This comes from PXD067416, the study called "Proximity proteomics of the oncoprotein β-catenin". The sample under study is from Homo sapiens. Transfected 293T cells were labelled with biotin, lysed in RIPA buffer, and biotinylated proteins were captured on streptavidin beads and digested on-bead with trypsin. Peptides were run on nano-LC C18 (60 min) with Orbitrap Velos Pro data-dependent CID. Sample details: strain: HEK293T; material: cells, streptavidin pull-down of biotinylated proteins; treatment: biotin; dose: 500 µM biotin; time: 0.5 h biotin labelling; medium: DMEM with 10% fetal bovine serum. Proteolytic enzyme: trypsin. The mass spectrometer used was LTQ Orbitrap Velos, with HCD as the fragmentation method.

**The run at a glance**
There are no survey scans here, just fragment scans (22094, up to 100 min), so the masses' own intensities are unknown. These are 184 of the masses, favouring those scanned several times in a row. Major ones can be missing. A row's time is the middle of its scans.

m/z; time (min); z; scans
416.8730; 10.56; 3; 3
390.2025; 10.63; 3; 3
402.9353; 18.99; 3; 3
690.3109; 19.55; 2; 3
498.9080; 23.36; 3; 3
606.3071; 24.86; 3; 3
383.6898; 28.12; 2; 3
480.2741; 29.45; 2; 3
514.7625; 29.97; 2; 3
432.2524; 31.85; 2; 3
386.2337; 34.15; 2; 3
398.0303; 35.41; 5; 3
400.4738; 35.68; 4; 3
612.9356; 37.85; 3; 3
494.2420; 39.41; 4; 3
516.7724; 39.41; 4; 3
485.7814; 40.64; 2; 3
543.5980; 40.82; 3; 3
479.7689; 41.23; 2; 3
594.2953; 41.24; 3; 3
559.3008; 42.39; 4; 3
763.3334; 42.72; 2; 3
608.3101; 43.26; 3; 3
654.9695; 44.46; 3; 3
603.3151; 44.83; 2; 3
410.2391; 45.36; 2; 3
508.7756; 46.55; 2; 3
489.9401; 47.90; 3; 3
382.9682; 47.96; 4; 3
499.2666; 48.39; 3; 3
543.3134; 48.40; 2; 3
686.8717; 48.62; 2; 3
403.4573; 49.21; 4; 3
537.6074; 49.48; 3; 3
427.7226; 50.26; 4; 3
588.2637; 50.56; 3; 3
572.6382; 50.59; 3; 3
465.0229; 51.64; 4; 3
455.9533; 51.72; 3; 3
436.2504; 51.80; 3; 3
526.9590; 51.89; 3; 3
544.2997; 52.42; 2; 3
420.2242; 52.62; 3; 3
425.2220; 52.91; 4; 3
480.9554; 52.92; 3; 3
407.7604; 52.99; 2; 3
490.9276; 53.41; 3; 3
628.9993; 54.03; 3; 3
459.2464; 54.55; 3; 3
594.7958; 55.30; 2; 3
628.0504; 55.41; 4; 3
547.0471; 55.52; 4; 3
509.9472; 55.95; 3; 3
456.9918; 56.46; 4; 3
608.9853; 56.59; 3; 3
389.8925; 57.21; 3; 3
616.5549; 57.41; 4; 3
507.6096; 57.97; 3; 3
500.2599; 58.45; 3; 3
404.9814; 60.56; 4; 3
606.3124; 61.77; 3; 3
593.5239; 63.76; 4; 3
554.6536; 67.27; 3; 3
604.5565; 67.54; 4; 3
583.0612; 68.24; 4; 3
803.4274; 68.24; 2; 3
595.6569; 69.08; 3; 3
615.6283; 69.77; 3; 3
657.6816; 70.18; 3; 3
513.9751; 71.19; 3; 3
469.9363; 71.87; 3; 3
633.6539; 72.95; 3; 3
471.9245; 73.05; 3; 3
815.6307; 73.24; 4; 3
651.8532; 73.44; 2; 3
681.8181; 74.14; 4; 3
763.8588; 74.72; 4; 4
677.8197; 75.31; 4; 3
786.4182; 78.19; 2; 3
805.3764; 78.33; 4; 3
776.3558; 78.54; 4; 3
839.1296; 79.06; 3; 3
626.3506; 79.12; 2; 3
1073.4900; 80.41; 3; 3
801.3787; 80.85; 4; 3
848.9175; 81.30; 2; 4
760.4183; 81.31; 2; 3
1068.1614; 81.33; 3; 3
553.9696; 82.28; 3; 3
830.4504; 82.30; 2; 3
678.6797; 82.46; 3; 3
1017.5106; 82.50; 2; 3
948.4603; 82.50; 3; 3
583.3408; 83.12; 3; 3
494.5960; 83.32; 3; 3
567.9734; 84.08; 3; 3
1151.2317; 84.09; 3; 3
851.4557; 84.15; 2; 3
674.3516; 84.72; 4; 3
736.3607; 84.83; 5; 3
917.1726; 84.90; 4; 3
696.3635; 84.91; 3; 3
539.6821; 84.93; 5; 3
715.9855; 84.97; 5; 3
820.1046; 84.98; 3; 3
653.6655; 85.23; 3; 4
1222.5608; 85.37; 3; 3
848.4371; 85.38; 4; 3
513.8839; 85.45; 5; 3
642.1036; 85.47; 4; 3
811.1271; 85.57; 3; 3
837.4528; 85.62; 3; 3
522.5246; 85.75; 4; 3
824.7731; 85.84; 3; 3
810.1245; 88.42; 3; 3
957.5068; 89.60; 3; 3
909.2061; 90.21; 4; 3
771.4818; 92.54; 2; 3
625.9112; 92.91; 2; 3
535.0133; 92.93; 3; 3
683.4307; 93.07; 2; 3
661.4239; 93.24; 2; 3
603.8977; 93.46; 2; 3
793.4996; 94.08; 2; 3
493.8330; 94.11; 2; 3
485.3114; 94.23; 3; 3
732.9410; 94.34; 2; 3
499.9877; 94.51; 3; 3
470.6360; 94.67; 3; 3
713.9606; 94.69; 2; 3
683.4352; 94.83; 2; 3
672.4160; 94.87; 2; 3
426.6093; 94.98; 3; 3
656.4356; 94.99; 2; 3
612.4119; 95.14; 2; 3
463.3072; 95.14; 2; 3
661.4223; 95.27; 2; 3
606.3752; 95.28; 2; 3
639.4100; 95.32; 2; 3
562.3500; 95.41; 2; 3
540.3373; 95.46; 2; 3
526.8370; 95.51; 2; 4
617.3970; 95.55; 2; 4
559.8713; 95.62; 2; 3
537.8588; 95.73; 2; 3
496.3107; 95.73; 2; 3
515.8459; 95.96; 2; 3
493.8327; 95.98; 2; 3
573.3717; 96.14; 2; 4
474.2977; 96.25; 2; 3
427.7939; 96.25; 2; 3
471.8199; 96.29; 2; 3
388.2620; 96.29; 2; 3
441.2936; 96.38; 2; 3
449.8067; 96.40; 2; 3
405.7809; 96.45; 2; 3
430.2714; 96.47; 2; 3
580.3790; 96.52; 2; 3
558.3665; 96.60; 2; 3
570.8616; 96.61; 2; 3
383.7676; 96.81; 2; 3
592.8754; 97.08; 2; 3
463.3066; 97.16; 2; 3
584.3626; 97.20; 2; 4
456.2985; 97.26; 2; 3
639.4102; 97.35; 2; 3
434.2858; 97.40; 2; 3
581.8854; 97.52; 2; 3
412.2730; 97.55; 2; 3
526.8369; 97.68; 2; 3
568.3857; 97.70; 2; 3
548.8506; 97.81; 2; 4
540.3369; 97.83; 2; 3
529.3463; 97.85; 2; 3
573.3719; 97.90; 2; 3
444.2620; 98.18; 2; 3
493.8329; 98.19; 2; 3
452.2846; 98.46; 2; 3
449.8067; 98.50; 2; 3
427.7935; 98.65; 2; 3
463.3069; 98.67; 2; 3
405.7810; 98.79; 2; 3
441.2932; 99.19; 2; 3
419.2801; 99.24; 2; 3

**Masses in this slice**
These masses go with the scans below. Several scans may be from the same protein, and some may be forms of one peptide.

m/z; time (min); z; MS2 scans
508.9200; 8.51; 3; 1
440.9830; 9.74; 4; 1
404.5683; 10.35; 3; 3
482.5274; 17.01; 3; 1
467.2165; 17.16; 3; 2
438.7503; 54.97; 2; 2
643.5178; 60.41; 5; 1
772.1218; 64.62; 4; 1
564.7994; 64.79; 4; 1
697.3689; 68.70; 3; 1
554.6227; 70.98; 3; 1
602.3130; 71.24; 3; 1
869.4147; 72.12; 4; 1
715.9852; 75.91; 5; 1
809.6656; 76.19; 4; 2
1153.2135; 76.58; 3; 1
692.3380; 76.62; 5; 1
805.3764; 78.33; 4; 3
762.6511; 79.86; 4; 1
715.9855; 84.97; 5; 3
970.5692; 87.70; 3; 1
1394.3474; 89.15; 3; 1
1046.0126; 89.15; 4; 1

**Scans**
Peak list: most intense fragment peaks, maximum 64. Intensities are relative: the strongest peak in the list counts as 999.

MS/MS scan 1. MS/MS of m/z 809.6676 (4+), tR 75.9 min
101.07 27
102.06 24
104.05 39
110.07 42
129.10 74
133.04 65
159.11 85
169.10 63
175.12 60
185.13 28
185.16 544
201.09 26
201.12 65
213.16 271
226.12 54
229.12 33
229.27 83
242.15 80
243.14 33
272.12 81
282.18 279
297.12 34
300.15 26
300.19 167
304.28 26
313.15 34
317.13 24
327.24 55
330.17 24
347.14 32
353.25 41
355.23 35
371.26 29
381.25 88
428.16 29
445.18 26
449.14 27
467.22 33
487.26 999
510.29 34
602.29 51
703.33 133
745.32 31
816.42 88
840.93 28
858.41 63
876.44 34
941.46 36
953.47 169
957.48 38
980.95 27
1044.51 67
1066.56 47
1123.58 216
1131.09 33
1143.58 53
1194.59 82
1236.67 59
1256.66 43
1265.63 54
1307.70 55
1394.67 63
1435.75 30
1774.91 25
Peptide candidates:
#1 VLSVC[+57.0215]SSNKPAIVEAGGMQALGLHLTDPSQR	0.99
Assigned peaks:
101.07 27 Imm-Q
102.06 24 Imm-E
104.05 39 Imm-M
110.07 42 Imm-H
129.10 74 unknown
133.04 65 Imm-C(cam)
159.11 85 unknown
169.10 63 int PA
175.12 60 y1
185.13 28 int AI
185.16 544 a2
201.09 26 int EA
201.12 65 int LS
213.16 271 b2
226.12 54 unknown
229.12 33 int VE
229.27 83 unknown
242.15 80 int ALG
243.14 33 int NK
272.12 81 unknown
282.18 279 b3-H2O
297.12 34 unknown
300.15 26 int VEA
300.19 167 b3
304.28 26 unknown
313.15 34 int PSQ
317.13 24 int GMQ
327.24 55 unknown
330.17 24 int SNK
347.14 32 int SVC[+57.0215]
353.25 41 unknown
355.23 35 int ALGL
371.26 29 unknown
381.25 88 b4-H2O
428.16 29 unknown
445.18 26 unknown
449.14 27 int C[+57.0215]SSN
467.22 33 int HLTD
487.26 999 y4
510.29 34 int PAIVE
602.29 51 y5
703.33 133 y6
745.32 31 unknown
816.42 88 y7
840.93 28 y16++
858.41 63 unknown
876.44 34 y17++
941.46 36 unknown
953.47 169 y8
957.48 38 b9-H2O
980.95 27 unknown
1044.51 67 unknown
1066.56 47 y9
1123.58 216 y10
1131.09 33 y22++
1143.58 53 b11
1194.59 82 unknown
1236.67 59 y11
1256.66 43 b12
1265.63 54 unknown
1307.70 55 y12
1394.67 63 unknown
1435.75 30 y13
1774.91 25 unknown

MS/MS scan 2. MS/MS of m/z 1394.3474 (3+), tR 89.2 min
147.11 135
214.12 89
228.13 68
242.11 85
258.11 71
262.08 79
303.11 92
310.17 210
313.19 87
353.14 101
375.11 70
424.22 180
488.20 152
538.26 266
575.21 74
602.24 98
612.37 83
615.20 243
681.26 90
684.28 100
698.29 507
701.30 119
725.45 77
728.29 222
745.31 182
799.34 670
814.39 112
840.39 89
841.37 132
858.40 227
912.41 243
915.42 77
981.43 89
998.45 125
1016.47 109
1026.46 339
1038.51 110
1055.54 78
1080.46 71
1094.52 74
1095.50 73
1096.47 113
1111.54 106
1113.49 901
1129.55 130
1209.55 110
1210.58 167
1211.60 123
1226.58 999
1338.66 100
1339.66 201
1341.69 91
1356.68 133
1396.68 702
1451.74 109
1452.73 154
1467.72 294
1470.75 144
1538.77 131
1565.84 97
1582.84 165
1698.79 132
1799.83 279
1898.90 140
Peptide candidates:
#1 QEGMEGLLGTLVQLLGSDDINVVTC[+57.0215]AAGILSNLTC[+57.0215]NNYK	0.90
Assigned peaks:
147.11 135 y1
214.12 89 int NV
228.13 68 int VQ
242.11 85 unknown
258.11 71 b2
262.08 79 int TC[+57.0215]
303.11 92 int C[+57.0215]AA
310.17 210 y2
313.19 87 int NVV
353.14 101 unknown
375.11 70 int GSDD
424.22 180 y3
488.20 152 unknown
538.26 266 y4
575.21 74 b5
602.24 98 unknown
612.37 83 unknown
615.20 243 b6-NH3
681.26 90 y5-NH3
684.28 100 unknown
698.29 507 y5
701.30 119 unknown
725.45 77 unknown
728.29 222 b7-NH3
745.31 182 b7
799.34 670 y6
814.39 112 unknown
840.39 89 b8-H2O
841.37 132 b8-NH3
858.40 227 b8
912.41 243 y7
915.42 77 b9
981.43 89 unknown
998.45 125 b10-H2O
1016.47 109 b10
1026.46 339 y8
1038.51 110 unknown
1055.54 78 unknown
1080.46 71 unknown
1094.52 74 unknown
1095.50 73 unknown
1096.47 113 y9-NH3
1111.54 106 b11-H2O
1113.49 901 y9
1129.55 130 b11
1209.55 110 y10-NH3
1210.58 167 unknown
1211.60 123 unknown
1226.58 999 y10
1338.66 100 b13-H2O
1339.66 201 y11
1341.69 91 unknown
1356.68 133 b13
1396.68 702 y12
1451.74 109 b14-H2O
1452.73 154 b14-NH3
1467.72 294 y13
1470.75 144 unknown
1538.77 131 y14
1565.84 97 unknown
1582.84 165 b15
1698.79 132 y15
1799.83 279 y16
1898.90 140 y17

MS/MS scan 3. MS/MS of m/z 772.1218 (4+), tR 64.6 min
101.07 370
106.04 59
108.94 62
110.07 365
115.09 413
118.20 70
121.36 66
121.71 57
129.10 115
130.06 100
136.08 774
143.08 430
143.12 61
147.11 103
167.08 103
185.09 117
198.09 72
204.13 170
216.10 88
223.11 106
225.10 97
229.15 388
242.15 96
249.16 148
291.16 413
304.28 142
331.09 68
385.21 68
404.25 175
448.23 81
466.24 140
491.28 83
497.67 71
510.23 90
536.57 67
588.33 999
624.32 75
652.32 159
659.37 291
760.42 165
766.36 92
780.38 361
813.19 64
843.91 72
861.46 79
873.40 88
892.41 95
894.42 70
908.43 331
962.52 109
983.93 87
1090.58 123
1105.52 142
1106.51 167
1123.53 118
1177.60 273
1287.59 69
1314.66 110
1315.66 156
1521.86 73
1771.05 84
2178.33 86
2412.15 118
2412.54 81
Peptide candidates:
#1 AAVSHWQQQSYLDSGIHSGATTTAPSLSGK	0.90
Assigned peaks:
101.07 370 Imm-Q
106.04 59 unknown
108.94 62 unknown
110.07 365 Imm-H
115.09 413 a2
118.20 70 unknown
121.36 66 unknown
121.71 57 unknown
129.10 115 y1-H2O
130.06 100 unknown
136.08 774 Imm-Y
143.08 430 b2
143.12 61 unknown
147.11 103 y1
167.08 103 int PS-H2O
185.09 117 int PS
198.09 72 int QS-H2O
204.13 170 y2
216.10 88 int QS
223.11 106 unknown
225.10 97 int SH
229.15 388 unknown
242.15 96 b3
249.16 148 unknown
291.16 413 y3
304.28 142 unknown
331.09 68 unknown
385.21 68 int PSLS
404.25 175 y4
448.23 81 b5-H2O
466.24 140 b5
491.28 83 y5
497.67 71 unknown
510.23 90 b9-NH3++
536.57 67 unknown
588.33 999 y6
624.32 75 unknown
652.32 159 b6
659.37 291 y7
760.42 165 y8
766.36 92 unknown
780.38 361 b7
813.19 64 unknown
843.91 72 y18++
861.46 79 y9
873.40 88 unknown
892.41 95 unknown
894.42 70 unknown
908.43 331 b8
962.52 109 y10
983.93 87 unknown
1090.58 123 y12
1105.52 142 b10-H2O
1106.51 167 b10-NH3
1123.53 118 b10
1177.60 273 y13
1287.59 69 unknown
1314.66 110 y14
1315.66 156 y14 iso1
1521.86 73 unknown
1771.05 84 unknown
2178.33 86 unknown
2412.15 118 unknown
2412.54 81 unknown

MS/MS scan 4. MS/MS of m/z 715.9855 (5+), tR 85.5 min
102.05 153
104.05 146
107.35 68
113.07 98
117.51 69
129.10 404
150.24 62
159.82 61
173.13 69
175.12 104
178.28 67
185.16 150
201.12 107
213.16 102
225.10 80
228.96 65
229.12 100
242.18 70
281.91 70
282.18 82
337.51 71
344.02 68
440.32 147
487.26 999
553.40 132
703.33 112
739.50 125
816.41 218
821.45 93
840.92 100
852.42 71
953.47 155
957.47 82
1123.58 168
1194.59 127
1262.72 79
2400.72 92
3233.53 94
Relative to scan 1, the neutral mass is about 340.25 Da heavier. Shared peaks include that scan's b2, y1, y4, y6, y7, y8, y10 and y16++.
Peptide candidates:
#1 VLKVLSVC[+57.0215]SSNKPAIVEAGGMQALGLHLTDPSQR	0.90
Assigned peaks:
102.05 153 Imm-E
104.05 146 Imm-M
107.35 68 unknown
113.07 98 unknown
117.51 69 unknown
129.10 404 unknown
150.24 62 unknown
159.82 61 unknown
173.13 69 int LS-CO
175.12 104 y1
178.28 67 unknown
185.16 150 a2
201.12 107 int LS
213.16 102 b2
225.10 80 unknown
228.96 65 unknown
229.12 100 int VE
242.18 70 int LK
281.91 70 unknown
282.18 82 int PAI
337.51 71 unknown
344.02 68 unknown
440.32 147 b4
487.26 999 y4
553.40 132 b5
703.33 112 y6
739.50 125 b7
816.41 218 y7
821.45 93 unknown
840.92 100 y16++
852.42 71 unknown
953.47 155 y8
957.47 82 unknown
1123.58 168 y10
1194.59 127 unknown
1262.72 79 unknown
2400.72 92 unknown
3233.53 94 unknown

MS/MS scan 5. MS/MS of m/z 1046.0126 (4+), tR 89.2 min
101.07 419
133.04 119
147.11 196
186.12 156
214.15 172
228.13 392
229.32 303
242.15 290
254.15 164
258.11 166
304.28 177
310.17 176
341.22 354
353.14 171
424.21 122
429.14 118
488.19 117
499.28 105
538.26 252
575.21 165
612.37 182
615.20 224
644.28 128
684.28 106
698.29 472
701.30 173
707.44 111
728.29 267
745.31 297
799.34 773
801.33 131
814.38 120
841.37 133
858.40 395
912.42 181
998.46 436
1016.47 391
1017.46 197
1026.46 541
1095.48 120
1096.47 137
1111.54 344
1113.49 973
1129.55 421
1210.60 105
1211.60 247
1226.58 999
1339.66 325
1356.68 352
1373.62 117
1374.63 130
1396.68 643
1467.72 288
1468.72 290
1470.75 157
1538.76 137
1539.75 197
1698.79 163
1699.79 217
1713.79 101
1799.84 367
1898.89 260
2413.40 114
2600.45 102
The same neutral mass as scan 2, in a different charge state and at about the same time. Recurring here: that scan's y10, y11, y12, y13, y14, y15, y16 and y17.
Peptide candidates:
#1 QEGMEGLLGTLVQLLGSDDINVVTC[+57.0215]AAGILSNLTC[+57.0215]NNYK	0.99
Assigned peaks:
101.07 419 a1
133.04 119 Imm-C(cam)
147.11 196 y1
186.12 156 unknown
214.15 172 int QL-CO
228.13 392 int VQ
229.32 303 unknown
242.15 290 int QL
254.15 164 unknown
258.11 166 b2
304.28 177 unknown
310.17 176 y2
341.22 354 int LVQ
353.14 171 unknown
424.21 122 y3
429.14 118 b4-NH3
488.19 117 unknown
499.28 105 unknown
538.26 252 y4
575.21 165 b5
612.37 182 unknown
615.20 224 b6-NH3
644.28 128 unknown
684.28 106 unknown
698.29 472 y5
701.30 173 unknown
707.44 111 unknown
728.29 267 b7-NH3
745.31 297 b7
799.34 773 y6
801.33 131 unknown
814.38 120 unknown
841.37 133 b8-NH3
858.40 395 b8
912.42 181 y7
998.46 436 b10-H2O
1016.47 391 b10
1017.46 197 unknown
1026.46 541 y8
1095.48 120 y9-H2O
1096.47 137 y9-NH3
1111.54 344 b11-H2O
1113.49 973 y9
1129.55 421 b11
1210.60 105 b12-H2O
1211.60 247 b12-NH3
1226.58 999 y10
1339.66 325 y11
1356.68 352 b13
1373.62 117 unknown
1374.63 130 unknown
1396.68 643 y12
1467.72 288 y13
1468.72 290 y27-NH3++
1470.75 157 unknown
1538.76 137 y14
1539.75 197 y14 iso1
1698.79 163 y15
1699.79 217 y15 iso1
1713.79 101 unknown
1799.84 367 y16
1898.89 260 y17
2413.40 114 unknown
2600.45 102 unknown

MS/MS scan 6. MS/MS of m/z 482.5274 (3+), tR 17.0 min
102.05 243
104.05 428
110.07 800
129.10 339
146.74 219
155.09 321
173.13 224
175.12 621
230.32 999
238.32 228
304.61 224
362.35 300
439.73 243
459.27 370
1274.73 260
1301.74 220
Peptide candidates:
#1 TTSSM[+15.9949]EPNEM[+15.9949]MR	0.30
#2 TTSSM[+15.9949]EPNEMM[+15.9949]R	0.20
#3 TTSSMEPNEM[+15.9949]M[+15.9949]R	0.10
#4 something else	0.40
Assigned peaks (best match):
102.05 243 Imm-E
104.05 428 Imm-M
110.07 800 unknown
129.10 339 unknown
146.74 219 unknown
155.09 321 unknown
173.13 224 unknown
175.12 621 y1
230.32 999 unknown
238.32 228 unknown
304.61 224 unknown
362.35 300 unknown
439.73 243 unknown
459.27 370 unknown
1274.73 260 unknown
1301.74 220 unknown

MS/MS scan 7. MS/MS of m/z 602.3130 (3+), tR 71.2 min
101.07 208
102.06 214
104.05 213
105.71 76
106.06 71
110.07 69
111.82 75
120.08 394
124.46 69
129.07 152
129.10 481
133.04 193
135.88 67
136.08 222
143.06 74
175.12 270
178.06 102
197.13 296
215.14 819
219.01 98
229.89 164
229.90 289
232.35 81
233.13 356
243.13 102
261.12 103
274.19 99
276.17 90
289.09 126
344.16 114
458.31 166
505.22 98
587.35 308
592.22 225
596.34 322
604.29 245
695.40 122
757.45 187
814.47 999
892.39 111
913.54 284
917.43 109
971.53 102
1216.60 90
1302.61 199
Peptide candidates:
#1 NKMMVC[+57.0215]QVGGIEALVR	0.99
Assigned peaks:
101.07 208 Imm-Q
102.06 214 Imm-E
104.05 213 Imm-M
105.71 76 unknown
106.06 71 unknown
110.07 69 unknown
111.82 75 unknown
120.08 394 unknown
124.46 69 unknown
129.07 152 unknown
129.10 481 unknown
133.04 193 Imm-C(cam)
135.88 67 unknown
136.08 222 unknown
143.06 74 unknown
175.12 270 y1
178.06 102 unknown
197.13 296 unknown
215.14 819 unknown
219.01 98 unknown
229.89 164 unknown
229.90 289 unknown
232.35 81 unknown
233.13 356 unknown
243.13 102 unknown
261.12 103 unknown
274.19 99 y2
276.17 90 unknown
289.09 126 unknown
344.16 114 unknown
458.31 166 y4
505.22 98 b4
587.35 308 y5
592.22 225 unknown
596.34 322 unknown
604.29 245 b5
695.40 122 unknown
757.45 187 y7
814.47 999 y8
892.39 111 b7
913.54 284 y9
917.43 109 unknown
971.53 102 unknown
1216.60 90 unknown
1302.61 199 unknown

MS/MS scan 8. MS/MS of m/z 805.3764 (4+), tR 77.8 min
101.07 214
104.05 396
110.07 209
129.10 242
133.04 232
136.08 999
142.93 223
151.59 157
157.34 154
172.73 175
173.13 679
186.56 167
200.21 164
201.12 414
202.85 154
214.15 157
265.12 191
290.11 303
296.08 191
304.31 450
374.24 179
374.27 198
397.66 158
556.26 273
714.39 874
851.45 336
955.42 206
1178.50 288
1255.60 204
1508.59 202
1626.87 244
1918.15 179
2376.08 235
Peptide candidates:
#1 AAM[+15.9949]FPETLDEGMQIPSTQFDAAHPTNVQR	0.60
#2 something else	0.40
Assigned peaks:
101.07 214 Imm-Q
104.05 396 Imm-M
110.07 209 Imm-H
129.10 242 unknown
133.04 232 unknown
136.08 999 unknown
142.93 223 unknown
151.59 157 unknown
157.34 154 unknown
172.73 175 unknown
173.13 679 unknown
186.56 167 unknown
200.21 164 unknown
201.12 414 unknown
202.85 154 unknown
214.15 157 unknown
265.12 191 unknown
290.11 303 b3
296.08 191 unknown
304.31 450 unknown
374.24 179 unknown
374.27 198 unknown
397.66 158 unknown
556.26 273 int PETLD
714.39 874 y6
851.45 336 y7
955.42 206 unknown
1178.50 288 b11
1255.60 204 y11
1508.59 202 unknown
1626.87 244 unknown
1918.15 179 unknown
2376.08 235 unknown

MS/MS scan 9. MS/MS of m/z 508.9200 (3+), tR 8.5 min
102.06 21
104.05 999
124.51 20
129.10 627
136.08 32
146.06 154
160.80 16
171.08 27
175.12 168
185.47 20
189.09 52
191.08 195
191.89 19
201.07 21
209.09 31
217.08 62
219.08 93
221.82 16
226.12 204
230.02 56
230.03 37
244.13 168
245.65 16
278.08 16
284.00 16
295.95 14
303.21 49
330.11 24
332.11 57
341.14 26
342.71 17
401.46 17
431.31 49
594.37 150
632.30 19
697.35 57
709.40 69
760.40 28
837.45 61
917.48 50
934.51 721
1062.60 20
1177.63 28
Peptide candidates:
#1 MSEDKPQDYKKR	0.99
Assigned peaks:
102.06 21 Imm-E
104.05 999 Imm-M
124.51 20 unknown
129.10 627 unknown
136.08 32 Imm-Y
146.06 154 unknown
160.80 16 unknown
171.08 27 unknown
175.12 168 y1
185.47 20 unknown
189.09 52 int SE-CO
191.08 195 a2
191.89 19 unknown
201.07 21 b2-H2O
209.09 31 unknown
217.08 62 int SE
219.08 93 b2
221.82 16 unknown
226.12 204 int PQ
230.02 56 unknown
230.03 37 unknown
244.13 168 int DK
245.65 16 unknown
278.08 16 unknown
284.00 16 unknown
295.95 14 unknown
303.21 49 y2
330.11 24 b3-H2O
332.11 57 int SED
341.14 26 int PQD
342.71 17 unknown
401.46 17 unknown
431.31 49 y3
594.37 150 y4
632.30 19 int PQDYK
697.35 57 y11++
709.40 69 y5
760.40 28 int PQDYKK
837.45 61 y6
917.48 50 y7-NH3
934.51 721 y7
1062.60 20 y8
1177.63 28 y9

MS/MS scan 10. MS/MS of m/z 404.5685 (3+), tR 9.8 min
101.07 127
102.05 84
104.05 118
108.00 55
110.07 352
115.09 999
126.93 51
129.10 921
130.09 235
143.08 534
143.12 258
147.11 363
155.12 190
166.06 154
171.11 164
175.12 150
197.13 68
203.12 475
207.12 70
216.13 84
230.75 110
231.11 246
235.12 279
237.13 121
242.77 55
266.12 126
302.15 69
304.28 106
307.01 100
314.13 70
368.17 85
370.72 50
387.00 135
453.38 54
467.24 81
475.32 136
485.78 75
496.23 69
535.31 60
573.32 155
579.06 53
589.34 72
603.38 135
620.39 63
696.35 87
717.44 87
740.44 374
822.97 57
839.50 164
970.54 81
Peptide candidates:
#1 AAVMVHQLSKK	0.99
Assigned peaks:
101.07 127 Imm-Q
102.05 84 unknown
104.05 118 Imm-M
108.00 55 unknown
110.07 352 Imm-H
115.09 999 a2
126.93 51 unknown
129.10 921 y1-H2O
130.09 235 y1-NH3
143.08 534 b2
143.12 258 int AV-CO
147.11 363 y1
155.12 190 unknown
166.06 154 unknown
171.11 164 int AV
175.12 150 unknown
197.13 68 unknown
203.12 475 int VM-CO
207.12 70 unknown
216.13 84 int SK
230.75 110 unknown
231.11 246 int VM
235.12 279 unknown
237.13 121 int VH
242.77 55 unknown
266.12 126 int HQ
302.15 69 int AVM
304.28 106 unknown
307.01 100 unknown
314.13 70 unknown
368.17 85 int MVH
370.72 50 y6++
387.00 135 unknown
453.38 54 unknown
467.24 81 int VMVH
475.32 136 y4
485.78 75 y8++
496.23 69 int MVHQ
535.31 60 y9++
573.32 155 unknown
579.06 53 unknown
589.34 72 unknown
603.38 135 y5
620.39 63 unknown
696.35 87 unknown
717.44 87 unknown
740.44 374 y6
822.97 57 unknown
839.50 164 y7
970.54 81 y8

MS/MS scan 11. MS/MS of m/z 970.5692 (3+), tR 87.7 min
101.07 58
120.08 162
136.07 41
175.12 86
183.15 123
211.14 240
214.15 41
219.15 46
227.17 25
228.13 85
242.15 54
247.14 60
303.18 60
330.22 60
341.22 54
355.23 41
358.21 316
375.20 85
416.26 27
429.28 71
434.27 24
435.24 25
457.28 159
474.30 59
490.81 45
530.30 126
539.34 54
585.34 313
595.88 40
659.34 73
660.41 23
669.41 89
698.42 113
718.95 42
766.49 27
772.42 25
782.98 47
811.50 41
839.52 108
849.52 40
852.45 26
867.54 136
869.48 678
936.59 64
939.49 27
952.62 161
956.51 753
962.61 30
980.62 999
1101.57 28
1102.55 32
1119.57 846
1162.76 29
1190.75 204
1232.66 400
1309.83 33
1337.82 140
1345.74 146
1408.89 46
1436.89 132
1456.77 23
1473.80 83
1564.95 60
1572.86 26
Peptide candidates:
#1 IVIRGLNTIPLFVQLLYSPIENIQR	0.99
Assigned peaks:
101.07 58 Imm-Q
120.08 162 Imm-F
136.07 41 Imm-Y
175.12 86 y1
183.15 123 int IP-CO
211.14 240 int IP
214.15 41 int QL-CO
219.15 46 int FV-CO
227.17 25 int LL
228.13 85 int LN
242.15 54 int QL
247.14 60 int FV
303.18 60 y2
330.22 60 unknown
341.22 54 int VQL
355.23 41 int QLL
358.21 316 int PLF
375.20 85 int FVQ
416.26 27 y3
429.28 71 unknown
434.27 24 b8++
435.24 25 y7++
457.28 159 int PLFV
474.30 59 unknown
490.81 45 b9++
530.30 126 y4
539.34 54 b10++
585.34 313 int PLFVQ
595.88 40 b11++
659.34 73 y5
660.41 23 b12-H2O++
669.41 89 b12++
698.42 113 int PLFVQL
718.95 42 b13++
766.49 27 b7
772.42 25 y6
782.98 47 b14++
811.50 41 unknown
839.52 108 b15++
849.52 40 b8-H2O
852.45 26 y7-NH3
867.54 136 b8
869.48 678 y7
936.59 64 unknown
939.49 27 y8-NH3
952.62 161 a9
956.51 753 y8
962.61 30 b9-H2O
980.62 999 b9
1101.57 28 y9-H2O
1102.55 32 y9-NH3
1119.57 846 y9
1162.76 29 a11
1190.75 204 b11
1232.66 400 y10
1309.83 33 a12
1337.82 140 b12
1345.74 146 y11
1408.89 46 a13
1436.89 132 b13
1456.77 23 y12-NH3
1473.80 83 y12
1564.95 60 b14
1572.86 26 y13

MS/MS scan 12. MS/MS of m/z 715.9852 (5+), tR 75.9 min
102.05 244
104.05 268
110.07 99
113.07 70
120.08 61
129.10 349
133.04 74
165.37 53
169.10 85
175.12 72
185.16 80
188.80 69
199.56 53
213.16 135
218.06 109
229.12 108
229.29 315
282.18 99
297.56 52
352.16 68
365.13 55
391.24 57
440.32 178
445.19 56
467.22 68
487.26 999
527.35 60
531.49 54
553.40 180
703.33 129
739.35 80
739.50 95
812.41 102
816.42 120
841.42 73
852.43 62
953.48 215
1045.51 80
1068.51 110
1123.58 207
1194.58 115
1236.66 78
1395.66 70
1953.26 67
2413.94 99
The same precursor as scan 4, but 10 min earlier. Recurring here: scan 4's b5, b7, y1, y4, y6, y7, y8 and y10.
Peptide candidates:
#1 VLKVLSVC[+57.0215]SSNKPAIVEAGGMQALGLHLTDPSQR	0.90
Assigned peaks:
102.05 244 Imm-E
104.05 268 Imm-M
110.07 99 Imm-H
113.07 70 unknown
120.08 61 unknown
129.10 349 unknown
133.04 74 Imm-C(cam)
165.37 53 unknown
169.10 85 int PA
175.12 72 y1
185.16 80 a2
188.80 69 unknown
199.56 53 unknown
213.16 135 b2
218.06 109 unknown
229.12 108 int VE
229.29 315 unknown
282.18 99 int PAI
297.56 52 unknown
352.16 68 unknown
365.13 55 unknown
391.24 57 unknown
440.32 178 b4
445.19 56 unknown
467.22 68 int HLTD
487.26 999 y4
527.35 60 unknown
531.49 54 unknown
553.40 180 b5
703.33 129 y6
739.35 80 unknown
739.50 95 b7
812.41 102 y15++
816.42 120 y7
841.42 73 unknown
852.43 62 unknown
953.48 215 y8
1045.51 80 unknown
1068.51 110 unknown
1123.58 207 y10
1194.58 115 unknown
1236.66 78 y11
1395.66 70 unknown
1953.26 67 unknown
2413.94 99 unknown
Likely also present: C[+57.0215]GFSELYSWQR/2 at m/z 716.82, with 218.06: b2, 365.13: b3, 739.35: y5, 852.43: y6, 1068.51: y8

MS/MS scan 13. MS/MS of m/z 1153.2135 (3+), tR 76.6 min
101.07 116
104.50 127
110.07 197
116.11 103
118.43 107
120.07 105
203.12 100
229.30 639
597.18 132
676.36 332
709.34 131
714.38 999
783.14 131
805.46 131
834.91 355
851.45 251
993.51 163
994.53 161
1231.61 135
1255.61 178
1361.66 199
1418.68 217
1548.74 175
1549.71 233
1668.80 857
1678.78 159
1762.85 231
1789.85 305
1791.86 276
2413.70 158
Peptide candidates:
#1 VRAAMFPETLDEGMQIPSTQFDAAHPTNVQR	0.90
Assigned peaks:
101.07 116 Imm-Q
104.50 127 unknown
110.07 197 Imm-H
116.11 103 unknown
118.43 107 unknown
120.07 105 unknown
203.12 100 unknown
229.30 639 unknown
597.18 132 unknown
676.36 332 b6
709.34 131 b13++
714.38 999 y6
783.14 131 unknown
805.46 131 unknown
834.91 355 y15++
851.45 251 y7
993.51 163 y9
994.53 161 unknown
1231.61 135 b11
1255.61 178 y11
1361.66 199 unknown
1418.68 217 unknown
1548.74 175 b14
1549.71 233 unknown
1668.80 857 y15
1678.78 159 unknown
1762.85 231 unknown
1789.85 305 b16
1791.86 276 unknown
2413.70 158 unknown

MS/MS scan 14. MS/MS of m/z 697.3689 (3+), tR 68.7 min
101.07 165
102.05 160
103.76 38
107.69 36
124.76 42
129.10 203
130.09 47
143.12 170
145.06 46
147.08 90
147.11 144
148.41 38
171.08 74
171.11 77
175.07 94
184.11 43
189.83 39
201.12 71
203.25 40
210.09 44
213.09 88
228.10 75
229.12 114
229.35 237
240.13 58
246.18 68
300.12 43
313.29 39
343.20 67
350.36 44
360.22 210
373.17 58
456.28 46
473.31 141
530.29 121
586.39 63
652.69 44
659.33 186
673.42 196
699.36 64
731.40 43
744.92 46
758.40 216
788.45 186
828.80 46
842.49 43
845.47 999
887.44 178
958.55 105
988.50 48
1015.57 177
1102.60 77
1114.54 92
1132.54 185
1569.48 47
Peptide candidates:
#1 SSQKVEVETSGIGDSLLNVK	0.99
Assigned peaks:
101.07 165 Imm-Q
102.05 160 Imm-E
103.76 38 unknown
107.69 36 unknown
124.76 42 unknown
129.10 203 y1-H2O
130.09 47 y1-NH3
143.12 170 int GI-CO
145.06 46 int SG
147.08 90 a2
147.11 144 y1
148.41 38 unknown
171.08 74 unknown
171.11 77 int GI
175.07 94 b2
184.11 43 unknown
189.83 39 unknown
201.12 71 int SL
203.25 40 unknown
210.09 44 unknown
213.09 88 unknown
228.10 75 unknown
229.12 114 int VE
229.35 237 unknown
240.13 58 unknown
246.18 68 y2
300.12 43 unknown
313.29 39 unknown
343.20 67 y3-NH3
350.36 44 unknown
360.22 210 y3
373.17 58 int IGDS
456.28 46 y4-NH3
473.31 141 y4
530.29 121 b5
586.39 63 y5
652.69 44 unknown
659.33 186 b6
673.42 196 y6
699.36 64 unknown
731.40 43 unknown
744.92 46 unknown
758.40 216 b7
788.45 186 y7
828.80 46 unknown
842.49 43 unknown
845.47 999 y8
887.44 178 b8
958.55 105 y9
988.50 48 unknown
1015.57 177 y10
1102.60 77 y11
1114.54 92 b11-H2O
1132.54 185 b11
1569.48 47 unknown

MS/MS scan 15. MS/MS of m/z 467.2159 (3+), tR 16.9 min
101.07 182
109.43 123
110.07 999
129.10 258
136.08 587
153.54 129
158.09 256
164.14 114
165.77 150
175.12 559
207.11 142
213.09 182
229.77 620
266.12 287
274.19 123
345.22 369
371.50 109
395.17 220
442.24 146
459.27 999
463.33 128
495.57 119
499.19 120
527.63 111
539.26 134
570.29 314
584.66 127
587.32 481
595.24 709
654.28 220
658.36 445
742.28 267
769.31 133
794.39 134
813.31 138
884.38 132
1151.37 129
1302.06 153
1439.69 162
Peptide candidates:
#1 HQEAEM[+15.9949]AQNAVR	0.99
Assigned peaks:
101.07 182 Imm-Q
109.43 123 unknown
110.07 999 Imm-H
129.10 258 unknown
136.08 587 unknown
153.54 129 unknown
158.09 256 y1-NH3
164.14 114 unknown
165.77 150 unknown
175.12 559 y1
207.11 142 unknown
213.09 182 unknown
229.77 620 unknown
266.12 287 b2
274.19 123 y2
345.22 369 y3
371.50 109 unknown
395.17 220 b3
442.24 146 y4-NH3
459.27 999 y4
463.33 128 unknown
495.57 119 unknown
499.19 120 unknown
527.63 111 unknown
539.26 134 unknown
570.29 314 y5-NH3
584.66 127 unknown
587.32 481 y5
595.24 709 b5
654.28 220 unknown
658.36 445 y6
742.28 267 b6
769.31 133 unknown
794.39 134 unknown
813.31 138 b7
884.38 132 unknown
1151.37 129 unknown
1302.06 153 unknown
1439.69 162 unknown

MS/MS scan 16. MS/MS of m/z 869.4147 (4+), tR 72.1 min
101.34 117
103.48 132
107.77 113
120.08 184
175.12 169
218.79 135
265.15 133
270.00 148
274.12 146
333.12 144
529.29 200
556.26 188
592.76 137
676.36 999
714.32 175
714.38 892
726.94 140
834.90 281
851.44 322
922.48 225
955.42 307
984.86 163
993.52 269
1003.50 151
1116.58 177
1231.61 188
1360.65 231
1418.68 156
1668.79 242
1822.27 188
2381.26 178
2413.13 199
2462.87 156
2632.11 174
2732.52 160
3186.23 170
Peptide candidates:
#1 VRAAMFPETLDEGM[+15.9949]QIPSTQFDAAHPTNVQR via the M+1 peak	0.85
#2 something else	0.15
Assigned peaks:
101.34 117 unknown
103.48 132 unknown
107.77 113 unknown
120.08 184 b2-NH3++
175.12 169 y1
218.79 135 unknown
265.15 133 b5++
270.00 148 unknown
274.12 146 int AAM
333.12 144 int GM[+15.9949]Q
529.29 200 b5
556.26 188 int PETLD
592.76 137 unknown
676.36 999 b6
714.32 175 unknown
714.38 892 y6
726.94 140 unknown
834.90 281 y15++
851.44 322 y7
922.48 225 y8
955.42 307 unknown
984.86 163 unknown
993.52 269 y9
1003.50 151 b9
1116.58 177 b10
1231.61 188 b11
1360.65 231 b12
1418.68 156 unknown
1668.79 242 y15
1822.27 188 unknown
2381.26 178 unknown
2413.13 199 unknown
2462.87 156 unknown
2632.11 174 unknown
2732.52 160 unknown
3186.23 170 unknown

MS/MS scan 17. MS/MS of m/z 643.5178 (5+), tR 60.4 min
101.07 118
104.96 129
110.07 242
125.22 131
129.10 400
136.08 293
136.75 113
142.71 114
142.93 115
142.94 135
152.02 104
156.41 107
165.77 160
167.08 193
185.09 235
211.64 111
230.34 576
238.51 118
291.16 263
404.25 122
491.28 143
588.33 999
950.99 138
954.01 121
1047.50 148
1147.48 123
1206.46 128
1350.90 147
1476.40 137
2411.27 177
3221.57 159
Against scan 3, the neutral mass is about 128.09 Da heavier. The peaks in common include that scan's y3, y4, y5 and y6.
Peptide candidates:
#1 KAAVSHWQQQSYLDSGIHSGATTTAPSLSGK	0.60
#2 something else	0.40
Assigned peaks:
101.07 118 Imm-Q
104.96 129 unknown
110.07 242 Imm-H
125.22 131 unknown
129.10 400 y1-H2O
136.08 293 Imm-Y
136.75 113 unknown
142.71 114 unknown
142.93 115 unknown
142.94 135 unknown
152.02 104 unknown
156.41 107 unknown
165.77 160 unknown
167.08 193 unknown
185.09 235 unknown
211.64 111 unknown
230.34 576 unknown
238.51 118 unknown
291.16 263 y3
404.25 122 y4
491.28 143 y5
588.33 999 y6
950.99 138 unknown
954.01 121 unknown
1047.50 148 unknown
1147.48 123 unknown
1206.46 128 unknown
1350.90 147 unknown
1476.40 137 unknown
2411.27 177 unknown
3221.57 159 unknown

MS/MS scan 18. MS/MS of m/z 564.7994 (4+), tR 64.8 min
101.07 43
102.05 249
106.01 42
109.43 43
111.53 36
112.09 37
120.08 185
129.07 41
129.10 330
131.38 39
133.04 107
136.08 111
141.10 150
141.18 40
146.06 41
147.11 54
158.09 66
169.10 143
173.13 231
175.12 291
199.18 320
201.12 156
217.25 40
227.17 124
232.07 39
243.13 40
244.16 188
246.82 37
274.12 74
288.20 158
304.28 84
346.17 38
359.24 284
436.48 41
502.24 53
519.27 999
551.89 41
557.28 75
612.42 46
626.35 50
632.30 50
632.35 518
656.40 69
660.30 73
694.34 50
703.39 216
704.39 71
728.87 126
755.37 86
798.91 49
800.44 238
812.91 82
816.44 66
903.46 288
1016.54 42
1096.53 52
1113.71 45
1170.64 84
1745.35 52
Peptide candidates:
#1 TVLRAGDREDITEPAIC[+57.0215]ALR	0.99
Assigned peaks:
101.07 43 int AG-CO
102.05 249 Imm-E
106.01 42 unknown
109.43 43 unknown
111.53 36 unknown
112.09 37 Imm-R-NH3
120.08 185 unknown
129.07 41 int AG
129.10 330 unknown
131.38 39 unknown
133.04 107 Imm-C(cam)
136.08 111 unknown
141.10 150 int PA-CO
141.18 40 unknown
146.06 41 unknown
147.11 54 unknown
158.09 66 y1-NH3
169.10 143 int PA
173.13 231 a2
175.12 291 y1
199.18 320 unknown
201.12 156 b2
217.25 40 unknown
227.17 124 unknown
232.07 39 int C[+57.0215]A
243.13 40 unknown
244.16 188 unknown
246.82 37 unknown
274.12 74 int IC[+57.0215]
288.20 158 y2
304.28 84 unknown
346.17 38 unknown
359.24 284 y3
436.48 41 unknown
502.24 53 y4-NH3
519.27 999 y4
551.89 41 unknown
557.28 75 b10++
612.42 46 unknown
626.35 50 unknown
632.30 50 unknown
632.35 518 y5
656.40 69 unknown
660.30 73 unknown
694.34 50 y12++
703.39 216 y6
704.39 71 unknown
728.87 126 b13++
755.37 86 unknown
798.91 49 unknown
800.44 238 y7
812.91 82 b15++
816.44 66 unknown
903.46 288 unknown
1016.54 42 unknown
1096.53 52 b10-NH3
1113.71 45 unknown
1170.64 84 unknown
1745.35 52 unknown

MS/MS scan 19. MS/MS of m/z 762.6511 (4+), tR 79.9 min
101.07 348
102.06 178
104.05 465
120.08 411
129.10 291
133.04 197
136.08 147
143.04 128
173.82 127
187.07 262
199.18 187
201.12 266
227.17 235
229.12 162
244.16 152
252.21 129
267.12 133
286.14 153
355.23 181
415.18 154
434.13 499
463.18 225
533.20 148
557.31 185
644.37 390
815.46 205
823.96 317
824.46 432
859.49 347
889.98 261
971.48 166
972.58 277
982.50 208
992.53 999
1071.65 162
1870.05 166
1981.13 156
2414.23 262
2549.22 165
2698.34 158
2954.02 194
Peptide candidates:
#1 ILQMAEGIDIGEMPSYDLVLSKPSKGQK	0.90
Assigned peaks:
101.07 348 Imm-Q
102.06 178 Imm-E
104.05 465 Imm-M
120.08 411 unknown
129.10 291 y1-H2O
133.04 197 unknown
136.08 147 Imm-Y
143.04 128 unknown
173.82 127 unknown
187.07 262 unknown
199.18 187 a2
201.12 266 unknown
227.17 235 b2
229.12 162 unknown
244.16 152 unknown
252.21 129 unknown
267.12 133 unknown
286.14 153 int GID
355.23 181 b3
415.18 154 int EGID
434.13 499 unknown
463.18 225 int PSYD
533.20 148 unknown
557.31 185 b5
644.37 390 y6
815.46 205 y15-NH3++
823.96 317 y15++
824.46 432 y15++ iso1
859.49 347 y8
889.98 261 unknown
971.48 166 b9
972.58 277 y9
982.50 208 y18++
992.53 999 unknown
1071.65 162 y10
1870.05 166 unknown
1981.13 156 unknown
2414.23 262 unknown
2549.22 165 unknown
2698.34 158 b25-H2O
2954.02 194 unknown

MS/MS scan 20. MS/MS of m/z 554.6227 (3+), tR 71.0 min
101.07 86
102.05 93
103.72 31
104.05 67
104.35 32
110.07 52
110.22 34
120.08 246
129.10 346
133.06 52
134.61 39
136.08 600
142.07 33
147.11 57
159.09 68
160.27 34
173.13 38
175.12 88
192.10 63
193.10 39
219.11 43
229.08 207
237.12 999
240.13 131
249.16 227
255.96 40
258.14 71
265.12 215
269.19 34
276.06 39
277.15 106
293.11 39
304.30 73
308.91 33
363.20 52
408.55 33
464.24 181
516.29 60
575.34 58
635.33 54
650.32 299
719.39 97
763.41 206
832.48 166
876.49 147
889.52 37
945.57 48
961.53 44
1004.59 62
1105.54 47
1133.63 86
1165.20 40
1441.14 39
Peptide candidates:
#1 TYTYEKLLWTTSR	0.99
Assigned peaks:
101.07 86 unknown
102.05 93 Imm-E
103.72 31 unknown
104.05 67 unknown
104.35 32 unknown
110.07 52 unknown
110.22 34 unknown
120.08 246 unknown
129.10 346 unknown
133.06 52 unknown
134.61 39 unknown
136.08 600 Imm-Y
142.07 33 unknown
147.11 57 unknown
159.09 68 Imm-W
160.27 34 unknown
173.13 38 unknown
175.12 88 y1
192.10 63 unknown
193.10 39 unknown
219.11 43 unknown
229.08 207 unknown
237.12 999 a2
240.13 131 int EK-H2O
249.16 227 unknown
255.96 40 unknown
258.14 71 int EK
265.12 215 b2
269.19 34 unknown
276.06 39 unknown
277.15 106 unknown
293.11 39 int YE
304.30 73 unknown
308.91 33 unknown
363.20 52 y3
408.55 33 unknown
464.24 181 y4
516.29 60 unknown
575.34 58 unknown
635.33 54 unknown
650.32 299 y5
719.39 97 unknown
763.41 206 y6
832.48 166 unknown
876.49 147 y7
889.52 37 unknown
945.57 48 unknown
961.53 44 unknown
1004.59 62 y8
1105.54 47 unknown
1133.63 86 y9
1165.20 40 unknown
1441.14 39 unknown

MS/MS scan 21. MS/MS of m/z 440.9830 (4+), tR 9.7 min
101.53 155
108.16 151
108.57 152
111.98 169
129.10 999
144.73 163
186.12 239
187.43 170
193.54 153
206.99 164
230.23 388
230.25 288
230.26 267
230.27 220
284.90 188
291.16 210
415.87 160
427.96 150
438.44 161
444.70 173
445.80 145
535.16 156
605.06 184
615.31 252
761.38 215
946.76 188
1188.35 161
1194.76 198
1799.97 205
Peptide candidates:
#1 KTAEAGGVTGKGQDGIGSK	0.60
#2 something else	0.40
Assigned peaks:
101.53 155 unknown
108.16 151 unknown
108.57 152 y2-H2O++
111.98 169 unknown
129.10 999 y1-H2O
144.73 163 unknown
186.12 239 unknown
187.43 170 unknown
193.54 153 unknown
206.99 164 unknown
230.23 388 unknown
230.25 288 unknown
230.26 267 unknown
230.27 220 unknown
284.90 188 unknown
291.16 210 y3
415.87 160 unknown
427.96 150 unknown
438.44 161 unknown
444.70 173 unknown
445.80 145 unknown
535.16 156 unknown
605.06 184 unknown
615.31 252 b7
761.38 215 y8
946.76 188 unknown
1188.35 161 unknown
1194.76 198 unknown
1799.97 205 unknown

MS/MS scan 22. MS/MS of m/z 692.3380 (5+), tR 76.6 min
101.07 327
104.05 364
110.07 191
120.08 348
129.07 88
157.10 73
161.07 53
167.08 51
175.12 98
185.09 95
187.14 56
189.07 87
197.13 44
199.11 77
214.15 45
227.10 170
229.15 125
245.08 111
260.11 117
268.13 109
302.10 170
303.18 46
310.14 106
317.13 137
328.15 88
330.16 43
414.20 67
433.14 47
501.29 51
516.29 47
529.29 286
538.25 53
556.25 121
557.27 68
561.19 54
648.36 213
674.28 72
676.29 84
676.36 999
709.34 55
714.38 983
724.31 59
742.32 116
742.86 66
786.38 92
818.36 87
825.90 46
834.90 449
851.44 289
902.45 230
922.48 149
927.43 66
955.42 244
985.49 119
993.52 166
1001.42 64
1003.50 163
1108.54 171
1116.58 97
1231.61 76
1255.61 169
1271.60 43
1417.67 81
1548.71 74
The same neutral mass as scan 13, in a different charge state and at about the same time. Recurring here: scan 13's b11, b13++, b14, y6, y7, y9, y11 and y15++.
Peptide candidates:
#1 VRAAMFPETLDEGMQIPSTQFDAAHPTNVQR	0.99
Assigned peaks:
101.07 327 Imm-Q
104.05 364 Imm-M
110.07 191 Imm-H
120.08 348 b2-NH3++
129.07 88 unknown
157.10 73 int PS-CO
161.07 53 int GM-CO
167.08 51 int PS-H2O
175.12 98 y1
185.09 95 int PS
187.14 56 unknown
189.07 87 int GM
197.13 44 unknown
199.11 77 int PT
214.15 45 unknown
227.10 170 int PE
229.15 125 unknown
245.08 111 int DE
260.11 117 int MQ
268.13 109 unknown
302.10 170 int DEG
303.18 46 y2
310.14 106 int PET-H2O
317.13 137 int GMQ
328.15 88 int PET
330.16 43 b6-NH3++
414.20 67 int PSTQ
433.14 47 int DEGM
501.29 51 a5
516.29 47 y4
529.29 286 b5
538.25 53 unknown
556.25 121 int PETLD
557.27 68 unknown
561.19 54 unknown
648.36 213 a6
674.28 72 unknown
676.29 84 int PSTQFD
676.36 999 b6
709.34 55 b13++
714.38 983 y6
724.31 59 unknown
742.32 116 unknown
742.86 66 y13++
786.38 92 y14++
818.36 87 unknown
825.90 46 y15-H2O++
834.90 449 y15++
851.44 289 y7
902.45 230 b8
922.48 149 y8
927.43 66 unknown
955.42 244 unknown
985.49 119 b9-H2O
993.52 166 y9
1001.42 64 unknown
1003.50 163 b9
1108.54 171 y10
1116.58 97 b10
1231.61 76 b11
1255.61 169 y11
1271.60 43 unknown
1417.67 81 b13
1548.71 74 b14

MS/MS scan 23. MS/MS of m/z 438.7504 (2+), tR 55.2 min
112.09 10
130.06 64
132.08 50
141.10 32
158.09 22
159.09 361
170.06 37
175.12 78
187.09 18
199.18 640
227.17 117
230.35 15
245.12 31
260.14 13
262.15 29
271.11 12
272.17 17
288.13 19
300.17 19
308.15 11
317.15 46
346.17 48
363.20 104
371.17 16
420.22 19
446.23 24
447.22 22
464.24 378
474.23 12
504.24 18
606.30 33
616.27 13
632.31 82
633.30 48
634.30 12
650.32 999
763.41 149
Relative to scan 20, this peptide measures about 785.36 Da lighter. Recurring here: scan 20's y1, y3, y4, y5 and y6.
Peptide candidates:
#1 LLWTTSR	0.99
Assigned peaks:
112.09 10 Imm-R-NH3
130.06 64 unknown
132.08 50 unknown
141.10 32 unknown
158.09 22 y1-NH3
159.09 361 Imm-W
170.06 37 unknown
175.12 78 y1
187.09 18 unknown
199.18 640 a2
227.17 117 b2
230.35 15 unknown
245.12 31 y2-NH3
260.14 13 int WT-CO
262.15 29 y2
271.11 12 unknown
272.17 17 int LW-CO
288.13 19 int WT
300.17 19 int LW
308.15 11 unknown
317.15 46 y5-NH3++
346.17 48 y3-NH3
363.20 104 y3
371.17 16 unknown
420.22 19 unknown
446.23 24 y4-H2O
447.22 22 y4-NH3
464.24 378 y4
474.23 12 unknown
504.24 18 unknown
606.30 33 unknown
616.27 13 unknown
632.31 82 y5-H2O
633.30 48 y5-NH3
634.30 12 unknown
650.32 999 y5
763.41 149 y6

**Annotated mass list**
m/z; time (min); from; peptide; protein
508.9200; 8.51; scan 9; MSEDKPQDYKKR; CTNNB1
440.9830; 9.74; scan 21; KTAEAGGVTGKGQDGIGSK (uncertain); PARP1, if the peptide is right
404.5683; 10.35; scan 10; AAVMVHQLSKK; CTNNB1
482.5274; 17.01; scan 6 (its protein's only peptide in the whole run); TTSSM[+15.9949]EPNEM[+15.9949]MR (only a guess); MARK2 (or a close relative), if the peptide is right (rests on one peptide)
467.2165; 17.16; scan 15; HQEAEM[+15.9949]AQNAVR; CTNNB1
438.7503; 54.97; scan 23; LLWTTSR; CTNNB1 (or a close relative)
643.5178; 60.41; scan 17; KAAVSHWQQQSYLDSGIHSGATTTAPSLSGK (uncertain); CTNNB1, if the peptide is right
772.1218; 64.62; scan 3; AAVSHWQQQSYLDSGIHSGATTTAPSLSGK; CTNNB1
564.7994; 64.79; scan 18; TVLRAGDREDITEPAIC[+57.0215]ALR; CTNNB1
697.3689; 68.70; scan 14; SSQKVEVETSGIGDSLLNVK; ZC3H11A
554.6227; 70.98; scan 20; TYTYEKLLWTTSR; CTNNB1
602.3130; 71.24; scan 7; NKMMVC[+57.0215]QVGGIEALVR; CTNNB1
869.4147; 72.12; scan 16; VRAAMFPETLDEGM[+15.9949]QIPSTQFDAAHPTNVQR via the M+1 peak; CTNNB1
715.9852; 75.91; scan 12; VLKVLSVC[+57.0215]SSNKPAIVEAGGMQALGLHLTDPSQR; CTNNB1
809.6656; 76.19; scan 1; VLSVC[+57.0215]SSNKPAIVEAGGMQALGLHLTDPSQR; CTNNB1
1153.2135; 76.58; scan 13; VRAAMFPETLDEGMQIPSTQFDAAHPTNVQR; CTNNB1
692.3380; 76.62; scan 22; VRAAMFPETLDEGMQIPSTQFDAAHPTNVQR; CTNNB1
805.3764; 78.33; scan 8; AAM[+15.9949]FPETLDEGMQIPSTQFDAAHPTNVQR (uncertain); CTNNB1, if the peptide is right
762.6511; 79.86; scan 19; ILQMAEGIDIGEMPSYDLVLSKPSKGQK; NKRF
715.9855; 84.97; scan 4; VLKVLSVC[+57.0215]SSNKPAIVEAGGMQALGLHLTDPSQR; CTNNB1
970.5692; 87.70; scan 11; IVIRGLNTIPLFVQLLYSPIENIQR; CTNNB1
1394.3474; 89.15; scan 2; QEGMEGLLGTLVQLLGSDDINVVTC[+57.0215]AAGILSNLTC[+57.0215]NNYK; CTNNB1
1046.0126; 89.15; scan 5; QEGMEGLLGTLVQLLGSDDINVVTC[+57.0215]AAGILSNLTC[+57.0215]NNYK; CTNNB1

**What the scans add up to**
- Scans 1, 2, 3, 4, 5, 7, 9, 10, 11, 12, 13, 15, 16, 18, 20, 22 and 23: 13 peptides of Catenin beta-1 (CTNNB1, P35222). These scans cover residues 20-49, 94-124, 171-181, 330-376, 395-469, 475-486, 588-612 and 662-673 of its 781 residues. 1 of the peptides could also come from a close relative. Scans 8 and 17 may belong here too.